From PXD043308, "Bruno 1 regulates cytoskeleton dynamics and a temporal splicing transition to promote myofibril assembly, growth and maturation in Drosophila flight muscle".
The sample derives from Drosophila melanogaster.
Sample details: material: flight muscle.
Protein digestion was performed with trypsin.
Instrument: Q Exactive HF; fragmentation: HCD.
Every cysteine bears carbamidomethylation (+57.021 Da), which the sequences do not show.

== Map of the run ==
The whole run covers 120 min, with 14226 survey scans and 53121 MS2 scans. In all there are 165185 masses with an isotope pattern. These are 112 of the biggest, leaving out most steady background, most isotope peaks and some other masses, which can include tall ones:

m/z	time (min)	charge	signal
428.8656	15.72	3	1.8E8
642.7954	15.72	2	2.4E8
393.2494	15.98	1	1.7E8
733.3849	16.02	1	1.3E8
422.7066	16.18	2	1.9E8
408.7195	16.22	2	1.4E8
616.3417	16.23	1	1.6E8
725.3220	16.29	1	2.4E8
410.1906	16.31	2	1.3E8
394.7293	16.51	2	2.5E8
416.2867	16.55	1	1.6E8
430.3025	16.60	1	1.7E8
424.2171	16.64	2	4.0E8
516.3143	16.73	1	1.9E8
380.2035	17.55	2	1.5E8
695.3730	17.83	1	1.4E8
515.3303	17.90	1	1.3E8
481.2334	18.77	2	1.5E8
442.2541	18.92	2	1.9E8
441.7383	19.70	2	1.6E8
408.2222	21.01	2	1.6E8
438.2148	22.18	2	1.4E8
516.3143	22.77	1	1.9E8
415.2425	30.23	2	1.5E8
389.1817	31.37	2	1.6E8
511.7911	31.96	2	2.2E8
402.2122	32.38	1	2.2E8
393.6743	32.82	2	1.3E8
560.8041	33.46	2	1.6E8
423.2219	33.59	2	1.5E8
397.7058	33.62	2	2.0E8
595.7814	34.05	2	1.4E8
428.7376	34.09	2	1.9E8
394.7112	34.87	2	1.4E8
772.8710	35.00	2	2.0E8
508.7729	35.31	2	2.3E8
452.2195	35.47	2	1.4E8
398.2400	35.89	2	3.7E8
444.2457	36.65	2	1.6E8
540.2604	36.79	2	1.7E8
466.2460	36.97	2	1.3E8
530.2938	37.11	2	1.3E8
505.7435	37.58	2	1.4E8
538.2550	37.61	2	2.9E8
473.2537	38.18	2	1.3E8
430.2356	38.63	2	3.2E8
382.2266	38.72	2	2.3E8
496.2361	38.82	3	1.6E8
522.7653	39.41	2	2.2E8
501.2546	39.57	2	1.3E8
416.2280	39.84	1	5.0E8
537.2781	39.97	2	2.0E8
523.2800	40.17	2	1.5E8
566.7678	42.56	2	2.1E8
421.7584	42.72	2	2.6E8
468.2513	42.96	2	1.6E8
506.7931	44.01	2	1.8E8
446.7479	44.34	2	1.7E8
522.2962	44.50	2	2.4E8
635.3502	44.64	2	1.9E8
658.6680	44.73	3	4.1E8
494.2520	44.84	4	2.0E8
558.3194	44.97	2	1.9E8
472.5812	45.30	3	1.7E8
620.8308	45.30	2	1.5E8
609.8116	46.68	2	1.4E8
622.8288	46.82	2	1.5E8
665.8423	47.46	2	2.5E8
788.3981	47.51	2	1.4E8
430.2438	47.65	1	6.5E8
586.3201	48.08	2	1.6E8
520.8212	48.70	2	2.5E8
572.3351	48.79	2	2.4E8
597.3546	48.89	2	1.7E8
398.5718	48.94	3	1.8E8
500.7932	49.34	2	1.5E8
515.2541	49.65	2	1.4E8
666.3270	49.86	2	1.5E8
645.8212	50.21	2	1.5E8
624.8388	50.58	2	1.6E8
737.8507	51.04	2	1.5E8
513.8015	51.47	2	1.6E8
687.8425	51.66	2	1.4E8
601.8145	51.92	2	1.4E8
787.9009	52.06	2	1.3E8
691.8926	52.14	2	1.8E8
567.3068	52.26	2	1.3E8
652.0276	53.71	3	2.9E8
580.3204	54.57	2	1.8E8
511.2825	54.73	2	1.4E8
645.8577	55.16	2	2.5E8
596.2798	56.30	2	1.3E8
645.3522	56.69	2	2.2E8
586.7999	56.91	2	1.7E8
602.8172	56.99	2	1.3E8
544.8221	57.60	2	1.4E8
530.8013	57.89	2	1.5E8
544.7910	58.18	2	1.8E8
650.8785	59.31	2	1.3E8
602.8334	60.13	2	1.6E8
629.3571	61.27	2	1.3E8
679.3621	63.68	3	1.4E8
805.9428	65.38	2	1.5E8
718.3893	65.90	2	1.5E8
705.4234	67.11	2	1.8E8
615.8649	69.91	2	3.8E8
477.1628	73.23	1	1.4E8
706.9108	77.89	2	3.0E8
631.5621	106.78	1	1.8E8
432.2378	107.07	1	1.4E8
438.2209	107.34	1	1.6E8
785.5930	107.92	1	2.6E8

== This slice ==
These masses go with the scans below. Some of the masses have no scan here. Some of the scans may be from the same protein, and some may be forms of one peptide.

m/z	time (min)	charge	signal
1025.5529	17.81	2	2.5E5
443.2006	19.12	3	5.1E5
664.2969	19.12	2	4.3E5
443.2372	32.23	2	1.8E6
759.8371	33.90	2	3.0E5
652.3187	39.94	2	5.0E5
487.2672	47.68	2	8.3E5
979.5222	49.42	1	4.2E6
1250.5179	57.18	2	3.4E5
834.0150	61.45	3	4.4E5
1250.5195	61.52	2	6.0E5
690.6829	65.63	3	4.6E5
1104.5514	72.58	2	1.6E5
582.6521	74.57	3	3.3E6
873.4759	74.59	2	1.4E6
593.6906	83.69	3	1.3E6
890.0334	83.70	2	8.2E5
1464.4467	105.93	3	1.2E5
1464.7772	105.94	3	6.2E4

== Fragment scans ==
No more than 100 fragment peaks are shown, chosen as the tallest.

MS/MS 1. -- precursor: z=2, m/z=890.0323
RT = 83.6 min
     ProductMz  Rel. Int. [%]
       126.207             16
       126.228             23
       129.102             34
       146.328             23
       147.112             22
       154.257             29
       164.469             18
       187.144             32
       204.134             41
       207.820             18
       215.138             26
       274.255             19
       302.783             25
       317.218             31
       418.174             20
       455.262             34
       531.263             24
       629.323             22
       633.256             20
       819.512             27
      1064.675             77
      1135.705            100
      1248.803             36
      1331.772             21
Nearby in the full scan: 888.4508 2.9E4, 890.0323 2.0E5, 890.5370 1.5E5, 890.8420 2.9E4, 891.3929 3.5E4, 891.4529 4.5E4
Fragment annotation:
129.102,y1-H2O
147.112,y1
187.144,a2
204.134,y2
215.138,b2
317.218,y3
418.174,int(TANM)
531.263,b5
1064.675,y10
1135.705,y11
1248.803,y12
1331.772,b13-H2O
Call: LTANMIAGHLLLTLLGK
How sure: very likely
Protein: ATP synthase subunit a (atp6, B6E0P6)

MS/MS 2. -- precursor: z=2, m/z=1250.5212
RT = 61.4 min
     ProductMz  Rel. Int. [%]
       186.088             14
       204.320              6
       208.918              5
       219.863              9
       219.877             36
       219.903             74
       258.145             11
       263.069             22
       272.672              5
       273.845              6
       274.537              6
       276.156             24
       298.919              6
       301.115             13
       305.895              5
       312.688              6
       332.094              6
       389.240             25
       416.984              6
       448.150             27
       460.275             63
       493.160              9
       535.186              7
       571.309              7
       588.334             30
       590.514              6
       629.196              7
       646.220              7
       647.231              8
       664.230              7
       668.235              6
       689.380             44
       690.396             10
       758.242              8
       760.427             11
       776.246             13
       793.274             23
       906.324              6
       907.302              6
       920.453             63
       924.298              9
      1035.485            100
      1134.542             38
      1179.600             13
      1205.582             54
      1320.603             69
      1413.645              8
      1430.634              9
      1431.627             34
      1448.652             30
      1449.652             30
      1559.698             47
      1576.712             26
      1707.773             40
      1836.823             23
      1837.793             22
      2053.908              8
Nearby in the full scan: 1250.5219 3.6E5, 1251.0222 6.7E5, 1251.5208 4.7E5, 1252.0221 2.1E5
Fragment annotation:
186.088,b2
258.145,y2-H2O
263.069,int(DM(ox))
276.156,y2
301.115,b3
389.240,y3
448.150,b4
460.275,y4
493.160,int(M(ox)SEE)
535.186,b5
571.309,y5-NH3
588.334,y5
646.220,b6-H2O
664.230,b6
689.380,y6
760.427,y7
776.246,b7-NH3
793.274,b7
920.453,y8
924.298,b8
1035.485,y9
1134.542,y10
1205.582,y11
1320.603,y12
1430.634,y13-H2O
1431.627,y13-NH3
1448.652,y13
1449.652,y13 M+1
1559.698,y14-NH3
1576.712,y14
1707.773,y15
1836.823,y16
Call: NADM(ox)SEEMQQDAVDCATQALEK
How sure: near certain
Protein: Dynein light chain 1, cytoplasmic (ctp, Q24117) (or a close relative)

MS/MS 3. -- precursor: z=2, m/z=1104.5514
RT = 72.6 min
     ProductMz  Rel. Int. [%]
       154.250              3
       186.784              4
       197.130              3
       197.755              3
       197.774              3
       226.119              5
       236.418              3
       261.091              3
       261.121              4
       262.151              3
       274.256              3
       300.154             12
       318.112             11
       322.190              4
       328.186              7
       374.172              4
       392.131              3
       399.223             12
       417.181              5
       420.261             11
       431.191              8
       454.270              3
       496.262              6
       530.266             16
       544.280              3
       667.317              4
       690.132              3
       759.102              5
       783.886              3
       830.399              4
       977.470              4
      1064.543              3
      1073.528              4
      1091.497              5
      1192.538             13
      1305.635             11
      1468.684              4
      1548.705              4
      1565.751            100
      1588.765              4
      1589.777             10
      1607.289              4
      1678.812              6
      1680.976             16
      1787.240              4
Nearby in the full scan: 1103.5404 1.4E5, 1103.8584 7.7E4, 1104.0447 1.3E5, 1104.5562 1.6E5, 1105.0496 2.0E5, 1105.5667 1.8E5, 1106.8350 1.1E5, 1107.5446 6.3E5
Fragment annotation:
261.121,int(PY)
262.151,y2
300.154,int(LDA)
318.112,int(DAM)
328.186,b3
399.223,b4
496.262,y4
530.266,b5
667.317,y6
830.399,y7
977.470,y8
1091.497,y9
1192.538,y10
1305.635,y11
1468.684,y12
1548.705,y13-NH3
1565.751,y13
1678.812,y14
Call: VLDAMLPYLTNFYGNPHSR
How sure: near certain
Protein: Cysteine desulfurase, mitochondrial (Nfs1, Q9VKD3)

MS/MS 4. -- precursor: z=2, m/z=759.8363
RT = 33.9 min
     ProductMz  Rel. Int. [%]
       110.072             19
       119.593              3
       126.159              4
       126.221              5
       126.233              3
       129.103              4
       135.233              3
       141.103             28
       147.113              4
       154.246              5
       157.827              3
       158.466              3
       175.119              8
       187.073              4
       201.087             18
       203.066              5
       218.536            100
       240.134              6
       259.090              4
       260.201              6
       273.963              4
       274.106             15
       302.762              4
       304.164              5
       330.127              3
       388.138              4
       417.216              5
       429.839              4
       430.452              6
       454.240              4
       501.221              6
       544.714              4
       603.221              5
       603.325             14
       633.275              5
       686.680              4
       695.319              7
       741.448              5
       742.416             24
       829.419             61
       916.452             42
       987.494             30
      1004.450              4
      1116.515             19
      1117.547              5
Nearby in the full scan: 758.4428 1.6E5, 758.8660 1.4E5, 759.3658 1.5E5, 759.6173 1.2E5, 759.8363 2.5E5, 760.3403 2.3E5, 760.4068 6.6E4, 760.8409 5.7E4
Fragment annotation:
175.119,y1
203.066,b2
274.106,b3
330.127,int(AEE)
417.216,y3
603.221,b6
603.325,y5
829.419,y7
916.452,y8
987.494,y9
1116.515,y10
Call: SDAEEASPESVNQR
How sure: near certain
Protein: GH14572p (Gbp2, Q7K533)

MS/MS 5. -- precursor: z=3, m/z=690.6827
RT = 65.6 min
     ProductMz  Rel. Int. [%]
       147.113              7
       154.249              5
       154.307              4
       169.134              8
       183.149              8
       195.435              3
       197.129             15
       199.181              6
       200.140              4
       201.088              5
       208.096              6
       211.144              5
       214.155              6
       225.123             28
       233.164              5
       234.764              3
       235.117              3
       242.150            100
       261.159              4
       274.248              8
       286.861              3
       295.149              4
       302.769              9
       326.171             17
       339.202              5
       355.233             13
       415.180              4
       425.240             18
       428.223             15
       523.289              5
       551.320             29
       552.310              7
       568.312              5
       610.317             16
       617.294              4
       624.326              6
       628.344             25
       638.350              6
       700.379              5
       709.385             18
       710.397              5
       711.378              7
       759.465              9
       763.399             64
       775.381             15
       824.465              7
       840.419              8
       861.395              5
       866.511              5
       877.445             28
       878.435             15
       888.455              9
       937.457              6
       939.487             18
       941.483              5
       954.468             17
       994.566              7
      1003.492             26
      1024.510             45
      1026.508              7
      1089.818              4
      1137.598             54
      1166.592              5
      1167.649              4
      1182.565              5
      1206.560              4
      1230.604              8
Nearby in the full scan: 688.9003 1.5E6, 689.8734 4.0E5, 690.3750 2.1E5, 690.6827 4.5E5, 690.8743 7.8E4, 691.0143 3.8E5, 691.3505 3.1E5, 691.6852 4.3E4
Fragment annotation:
147.113,y1
169.134,a2
197.129,b2
326.171,int(PLD)
425.240,b4
428.223,y4
523.289,y5-H2O
610.317,int(PLDVNA)
628.344,y6
638.350,b6
709.385,b7
711.378,y7-CH4SO
775.381,y7
824.465,y8-CH4SO
840.419,b8
888.455,y8
937.457,y17++
939.487,y9-CH4SO
954.468,b9
1003.492,y9
1182.565,b11
1230.604,y11
Call: VPLDVNAMNIDLM(ox)SISGHK
How sure: near certain
Protein: Cysteine desulfurase, mitochondrial (Nfs1, Q9VKD3)

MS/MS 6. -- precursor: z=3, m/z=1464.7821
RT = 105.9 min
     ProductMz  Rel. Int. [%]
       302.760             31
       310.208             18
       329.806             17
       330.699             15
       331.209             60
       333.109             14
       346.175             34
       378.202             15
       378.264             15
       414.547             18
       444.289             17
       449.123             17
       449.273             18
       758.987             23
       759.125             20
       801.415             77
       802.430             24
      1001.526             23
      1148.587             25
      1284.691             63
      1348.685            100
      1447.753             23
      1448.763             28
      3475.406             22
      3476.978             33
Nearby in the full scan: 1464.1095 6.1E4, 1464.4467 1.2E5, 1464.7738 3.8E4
Fragment annotation:
331.209,y3
346.175,b3-H2O
378.202,int(TYL)
444.289,y4
801.415,y7
1001.526,y9
1148.587,y10
1284.691,y12-CH4SO
1348.685,y12
1447.753,y13
1448.763,y13 M+1
Call: VTYLPVLANGLIDLQQLEETITSETSLVSIM(ox)TVNNEIGVR via the M+3 peak
How sure: toss-up
Close rivals: VTYLPVLAN(deam)GLIDLQQLEETITSETSLVSIM(ox)TVNNEIGVR via the M+2 peak [long shot]
A deamidated peptide is hard to tell from a heavier isotope of the unmodified one.
Protein: Cysteine desulfurase, mitochondrial (Nfs1, Q9VKD3), if the peptide is right

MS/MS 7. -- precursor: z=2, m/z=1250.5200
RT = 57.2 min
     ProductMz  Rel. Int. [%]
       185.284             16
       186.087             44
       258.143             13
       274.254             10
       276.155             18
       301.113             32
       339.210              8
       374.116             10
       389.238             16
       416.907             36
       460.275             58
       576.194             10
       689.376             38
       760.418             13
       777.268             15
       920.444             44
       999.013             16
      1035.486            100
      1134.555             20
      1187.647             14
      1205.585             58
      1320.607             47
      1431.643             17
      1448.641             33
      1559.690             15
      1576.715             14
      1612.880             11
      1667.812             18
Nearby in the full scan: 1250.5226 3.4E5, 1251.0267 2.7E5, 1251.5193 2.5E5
Same precursor as scan 2, but 4 min earlier. A modification may sit on another residue here, which would move the fragments between the two sites. Shared peaks include scan 2's y7, y8, y9, y10, y11, y12, y13 and y14.
Fragment annotation:
186.087,b2
258.143,y2-H2O
276.155,y2
301.113,b3
389.238,y3
460.275,y4
689.376,y6
760.418,y7
777.268,b7
920.444,y8
1035.486,y9
1134.555,y10
1205.585,y11
1320.607,y12
1431.643,y13-NH3
1448.641,y13
1559.690,y14-NH3
1576.715,y14
Call: NADMSEEM(ox)QQDAVDCATQALEK
How sure: toss-up
Close rivals: NADM(ox)SEEMQQDAVDCATQALEK [toss-up]
The fragments leave the site open.
Protein: Dynein light chain 1, cytoplasmic (ctp, Q24117) (or a close relative)

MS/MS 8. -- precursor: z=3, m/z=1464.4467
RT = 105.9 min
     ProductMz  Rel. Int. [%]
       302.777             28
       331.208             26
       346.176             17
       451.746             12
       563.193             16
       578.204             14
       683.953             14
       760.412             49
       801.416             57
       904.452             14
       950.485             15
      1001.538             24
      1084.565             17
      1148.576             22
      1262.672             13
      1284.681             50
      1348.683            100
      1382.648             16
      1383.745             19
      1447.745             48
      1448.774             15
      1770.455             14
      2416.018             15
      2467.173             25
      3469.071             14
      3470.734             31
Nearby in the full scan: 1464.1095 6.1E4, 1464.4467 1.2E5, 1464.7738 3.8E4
Fragment annotation:
331.208,y3
346.176,b3-H2O
801.416,y7
1001.538,y9
1084.565,y10-CH4SO
1148.576,y10
1284.681,y12-CH4SO
1348.683,y12
1383.745,y13-CH4SO
1447.745,y13
Call: VTYLPVLANGLIDLQQLEETITSETSLVSIM(ox)TVNNEIGVR via the M+2 peak
How sure: toss-up
Close rivals: VTYLPVLAN(deam)GLIDLQQLEETITSETSLVSIM(ox)TVNNEIGVR via the M+1 peak [long shot]
A deamidated peptide is hard to tell from a heavier isotope of the unmodified one.
Protein: Cysteine desulfurase, mitochondrial (Nfs1, Q9VKD3), if the peptide is right

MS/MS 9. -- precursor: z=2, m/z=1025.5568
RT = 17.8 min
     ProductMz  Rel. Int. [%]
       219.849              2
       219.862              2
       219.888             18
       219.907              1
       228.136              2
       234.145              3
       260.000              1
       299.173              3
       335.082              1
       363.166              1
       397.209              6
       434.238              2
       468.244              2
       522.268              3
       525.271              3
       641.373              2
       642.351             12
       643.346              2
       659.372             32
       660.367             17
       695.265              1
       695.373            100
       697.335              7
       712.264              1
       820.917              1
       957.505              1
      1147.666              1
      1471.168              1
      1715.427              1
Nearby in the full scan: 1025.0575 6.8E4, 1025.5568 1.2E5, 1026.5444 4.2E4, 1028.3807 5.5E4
Fragment annotation: none made
Call: unidentified

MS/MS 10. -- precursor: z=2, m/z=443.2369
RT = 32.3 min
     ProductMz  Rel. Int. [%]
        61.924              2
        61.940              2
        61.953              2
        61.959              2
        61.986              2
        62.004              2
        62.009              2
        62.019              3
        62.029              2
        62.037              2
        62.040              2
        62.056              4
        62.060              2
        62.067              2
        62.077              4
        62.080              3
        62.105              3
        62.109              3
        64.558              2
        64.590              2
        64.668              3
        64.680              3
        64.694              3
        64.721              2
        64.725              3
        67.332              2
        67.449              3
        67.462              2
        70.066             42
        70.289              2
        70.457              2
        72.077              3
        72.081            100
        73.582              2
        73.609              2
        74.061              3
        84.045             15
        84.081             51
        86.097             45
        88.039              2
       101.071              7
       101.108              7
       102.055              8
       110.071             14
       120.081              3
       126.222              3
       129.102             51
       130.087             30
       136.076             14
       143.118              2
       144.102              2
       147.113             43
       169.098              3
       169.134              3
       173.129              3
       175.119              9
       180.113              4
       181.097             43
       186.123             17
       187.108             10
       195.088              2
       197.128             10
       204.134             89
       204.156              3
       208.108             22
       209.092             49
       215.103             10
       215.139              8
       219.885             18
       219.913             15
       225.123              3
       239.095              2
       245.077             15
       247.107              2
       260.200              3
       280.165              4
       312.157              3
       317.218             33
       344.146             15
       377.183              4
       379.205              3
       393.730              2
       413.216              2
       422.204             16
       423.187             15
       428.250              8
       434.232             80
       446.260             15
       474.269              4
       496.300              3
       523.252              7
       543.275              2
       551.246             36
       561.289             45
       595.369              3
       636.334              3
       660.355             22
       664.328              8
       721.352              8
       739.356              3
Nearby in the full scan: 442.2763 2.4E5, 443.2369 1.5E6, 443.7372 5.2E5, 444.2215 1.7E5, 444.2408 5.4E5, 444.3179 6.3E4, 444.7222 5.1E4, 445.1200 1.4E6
Fragment annotation:
70.066,imm(P)
72.081,imm(V)
84.045,imm(E-H2O)
84.081,imm(K-NH3)
86.097,imm(L/I)
88.039,imm(D)
101.071,a1
101.108,imm(K)
102.055,imm(E)
129.102,y1-H2O
130.087,y1-NH3
147.113,y1
169.134,int(PV-CO)
186.123,y2-H2O
187.108,y2-NH3
197.128,int(PV)
204.134,y2
208.108,b2-H2O
209.092,b2-NH3
215.103,int(VD)
245.077,int(DE)
312.157,int(PVD)
317.218,y3
344.146,int(VDE)
379.205,y7++
422.204,b4-H2O
423.187,b4-NH3
428.250,y4-H2O
434.232,precursor-H2O++
446.260,y4
543.275,y5-H2O
551.246,b5-H2O
561.289,y5
660.355,y6
664.328,b6-H2O
721.352,b7-H2O
739.356,b7
Call: QPVDEIGK
How sure: near certain
Protein: Cysteine desulfurase, mitochondrial (Nfs1, Q9VKD3)

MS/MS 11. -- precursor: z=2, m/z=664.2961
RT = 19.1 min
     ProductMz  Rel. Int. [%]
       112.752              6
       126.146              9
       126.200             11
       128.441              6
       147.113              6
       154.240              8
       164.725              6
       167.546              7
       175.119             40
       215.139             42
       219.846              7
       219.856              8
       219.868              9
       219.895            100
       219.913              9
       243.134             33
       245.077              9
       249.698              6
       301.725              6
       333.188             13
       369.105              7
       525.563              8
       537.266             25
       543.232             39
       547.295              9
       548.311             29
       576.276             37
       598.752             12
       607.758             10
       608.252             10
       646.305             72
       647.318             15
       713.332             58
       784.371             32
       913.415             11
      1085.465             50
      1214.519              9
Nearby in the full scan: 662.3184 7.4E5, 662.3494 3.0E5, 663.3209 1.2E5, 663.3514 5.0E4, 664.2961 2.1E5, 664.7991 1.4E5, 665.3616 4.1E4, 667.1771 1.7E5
Fragment annotation:
175.119,y1
215.139,a2
243.134,b2
245.077,int(DE)
333.188,y3
543.232,y10++
576.276,y5
598.752,y11-H2O++
607.758,y11++
713.332,y6
784.371,y7
913.415,y8
1085.465,y10
1214.519,y11
Call: IEGDEAHNEASR
How sure: near certain
Protein: DNA-directed RNA polymerases I, II, and III subunit RPABC3 (Polr2H, Q9VNZ3)

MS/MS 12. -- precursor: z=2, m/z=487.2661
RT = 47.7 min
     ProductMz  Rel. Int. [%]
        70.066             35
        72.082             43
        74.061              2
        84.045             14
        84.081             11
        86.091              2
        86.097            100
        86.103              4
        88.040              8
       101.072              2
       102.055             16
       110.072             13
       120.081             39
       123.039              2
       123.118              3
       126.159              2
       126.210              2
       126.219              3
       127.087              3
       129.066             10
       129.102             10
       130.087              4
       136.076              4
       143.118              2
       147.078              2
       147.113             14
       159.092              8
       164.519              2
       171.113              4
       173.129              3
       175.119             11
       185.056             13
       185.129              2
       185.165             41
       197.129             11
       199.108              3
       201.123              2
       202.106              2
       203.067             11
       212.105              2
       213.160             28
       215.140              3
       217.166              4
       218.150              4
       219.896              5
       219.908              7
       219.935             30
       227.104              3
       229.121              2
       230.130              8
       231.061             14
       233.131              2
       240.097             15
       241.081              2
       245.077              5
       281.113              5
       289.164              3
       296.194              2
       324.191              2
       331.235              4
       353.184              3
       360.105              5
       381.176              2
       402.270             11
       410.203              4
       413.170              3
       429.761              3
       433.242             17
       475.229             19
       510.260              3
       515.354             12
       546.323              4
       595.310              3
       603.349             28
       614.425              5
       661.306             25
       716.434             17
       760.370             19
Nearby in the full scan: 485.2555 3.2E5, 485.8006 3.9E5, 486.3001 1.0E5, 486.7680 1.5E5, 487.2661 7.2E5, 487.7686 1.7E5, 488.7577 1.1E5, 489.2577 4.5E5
Fragment annotation:
72.082,imm(V)
84.045,imm(E-H2O)
84.081,imm(K-NH3)
86.097,imm(L/I)
88.040,a1
102.055,imm(E)
129.102,y1-H2O
130.087,y1-NH3
147.113,y1
201.123,y2-NH3
203.067,a2
218.150,y2
231.061,b2
331.235,y3
360.105,b3
402.270,y4
515.354,y5
614.425,y6
Call: DDEVIALAK
How sure: near certain
Protein: Transcription elongation factor S-II (TfIIS, P20232)

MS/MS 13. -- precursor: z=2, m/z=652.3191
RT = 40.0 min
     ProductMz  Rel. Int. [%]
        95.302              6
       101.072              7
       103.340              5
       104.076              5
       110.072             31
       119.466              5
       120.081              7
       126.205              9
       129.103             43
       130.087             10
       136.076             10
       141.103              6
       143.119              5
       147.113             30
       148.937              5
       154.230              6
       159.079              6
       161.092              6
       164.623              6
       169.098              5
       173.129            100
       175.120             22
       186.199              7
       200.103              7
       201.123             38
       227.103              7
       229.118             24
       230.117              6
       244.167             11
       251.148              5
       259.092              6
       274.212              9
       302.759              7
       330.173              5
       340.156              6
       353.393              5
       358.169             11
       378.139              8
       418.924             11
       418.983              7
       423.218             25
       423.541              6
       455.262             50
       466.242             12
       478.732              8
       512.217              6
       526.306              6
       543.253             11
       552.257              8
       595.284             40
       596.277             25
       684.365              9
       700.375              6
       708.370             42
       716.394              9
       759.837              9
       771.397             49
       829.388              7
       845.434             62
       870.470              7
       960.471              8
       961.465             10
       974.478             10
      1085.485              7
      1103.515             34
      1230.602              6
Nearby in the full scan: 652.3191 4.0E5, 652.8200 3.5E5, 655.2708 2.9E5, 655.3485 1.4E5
Fragment annotation:
101.072,imm(Q)
110.072,imm(H)
136.076,imm(Y)
173.129,a2
175.120,y1
201.123,b2
229.118,int(VE)
259.092,int(EE)
330.173,b3
423.218,y6++
466.242,y3
478.732,y7-H2O++
543.253,y8-H2O++
552.257,y8++
595.284,y4
596.277,b5
708.370,y5
845.434,y6
974.478,y7
1103.515,y8
Call: TVEEHIEQYR
How sure: near certain
Protein: LD05272p (Dmel\CG32536, Q9VWJ3)

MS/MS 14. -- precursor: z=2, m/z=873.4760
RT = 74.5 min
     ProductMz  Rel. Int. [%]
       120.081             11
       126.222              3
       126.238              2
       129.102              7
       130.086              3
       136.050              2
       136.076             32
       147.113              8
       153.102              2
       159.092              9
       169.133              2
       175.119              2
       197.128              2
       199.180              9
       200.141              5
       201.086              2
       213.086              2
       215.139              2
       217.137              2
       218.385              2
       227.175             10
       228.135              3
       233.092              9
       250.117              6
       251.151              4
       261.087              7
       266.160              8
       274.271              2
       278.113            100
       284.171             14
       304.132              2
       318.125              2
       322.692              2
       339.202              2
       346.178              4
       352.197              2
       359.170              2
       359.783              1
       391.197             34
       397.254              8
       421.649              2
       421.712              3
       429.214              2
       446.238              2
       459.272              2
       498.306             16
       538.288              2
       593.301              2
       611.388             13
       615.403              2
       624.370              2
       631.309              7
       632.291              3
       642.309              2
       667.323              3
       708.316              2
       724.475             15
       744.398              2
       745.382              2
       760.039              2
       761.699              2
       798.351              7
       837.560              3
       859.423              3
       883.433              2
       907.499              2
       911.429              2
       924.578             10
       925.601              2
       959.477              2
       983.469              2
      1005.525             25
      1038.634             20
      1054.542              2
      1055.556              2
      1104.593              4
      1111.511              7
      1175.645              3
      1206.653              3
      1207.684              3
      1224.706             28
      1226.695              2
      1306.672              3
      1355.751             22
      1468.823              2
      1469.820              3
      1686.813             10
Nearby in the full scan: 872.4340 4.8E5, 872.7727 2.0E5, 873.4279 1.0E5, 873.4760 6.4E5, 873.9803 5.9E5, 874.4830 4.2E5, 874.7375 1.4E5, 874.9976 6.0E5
Fragment annotation:
129.102,y1-H2O
130.086,y1-NH3
136.076,imm(Y)
147.113,y1
159.092,imm(W)
197.128,int(LT-H2O)
199.180,int(IL-CO)
200.141,int(NI-CO)
215.139,int(LT)
227.175,int(IL)
228.135,int(NI)
250.117,a2
251.151,int(LH)
261.087,b2-NH3
266.160,y2-H2O
278.113,b2
284.171,y2
318.125,int(MW)
352.197,int(TLH)
391.197,b3
397.254,y3
498.306,y4
611.388,y5
708.316,b5
724.475,y6
837.560,y7
924.578,y8
1038.634,y9
1207.684,y10-NH3
1224.706,y10
1355.751,y11
1468.823,y12
1469.820,y12 M+1
Call: YNIMWNSILLTLHK
How sure: near certain
Protein: ATP synthase subunit a (atp6, B6E0P6)

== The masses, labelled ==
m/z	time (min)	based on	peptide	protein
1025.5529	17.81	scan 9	no label	-
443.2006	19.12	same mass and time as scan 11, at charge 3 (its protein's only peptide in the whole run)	IEGDEAHNEASR	Polr2H (rests on one peptide)
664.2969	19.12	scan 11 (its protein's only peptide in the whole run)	IEGDEAHNEASR	Polr2H (rests on one peptide)
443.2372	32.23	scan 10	QPVDEIGK	Nfs1
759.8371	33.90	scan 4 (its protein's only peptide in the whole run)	SDAEEASPESVNQR	Gbp2 (rests on one peptide)
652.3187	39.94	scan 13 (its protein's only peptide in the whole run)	TVEEHIEQYR	LD05272p (Q9VWJ3) (rests on one peptide)
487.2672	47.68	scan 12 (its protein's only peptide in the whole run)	DDEVIALAK	TfIIS (rests on one peptide)
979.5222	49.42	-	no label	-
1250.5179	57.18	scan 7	NADMSEEM(ox)QQDAVDCATQALEK (site uncertain)	ctp (or a close relative)
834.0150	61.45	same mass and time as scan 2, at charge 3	NADM(ox)SEEMQQDAVDCATQALEK	ctp (or a close relative)
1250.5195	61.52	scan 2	NADM(ox)SEEMQQDAVDCATQALEK	ctp (or a close relative)
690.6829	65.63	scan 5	VPLDVNAMNIDLM(ox)SISGHK	Nfs1
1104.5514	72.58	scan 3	VLDAMLPYLTNFYGNPHSR	Nfs1
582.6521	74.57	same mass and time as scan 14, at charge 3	YNIMWNSILLTLHK	atp6
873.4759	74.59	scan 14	YNIMWNSILLTLHK	atp6
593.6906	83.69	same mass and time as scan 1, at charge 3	LTANMIAGHLLLTLLGK	atp6
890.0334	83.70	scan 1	LTANMIAGHLLLTLLGK	atp6
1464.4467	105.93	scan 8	VTYLPVLANGLIDLQQLEETITSETSLVSIM(ox)TVNNEIGVR via the M+2 peak (only a guess)	Nfs1, if the peptide is right
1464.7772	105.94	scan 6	VTYLPVLANGLIDLQQLEETITSETSLVSIM(ox)TVNNEIGVR via the M+3 peak (only a guess)	Nfs1, if the peptide is right

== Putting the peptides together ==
- Scans 1 and 14: 2 peptides of ATP synthase subunit a (atp6, B6E0P6). These scans cover residues 42-55 and 161-177 of its 224 residues.
- Scans 3, 5 and 10: 3 peptides of Cysteine desulfurase, mitochondrial (Nfs1, Q9VKD3). These scans cover residues 78-96, 218-225 and 245-263 of its 462 residues. Scans 6 and 8 may belong here too.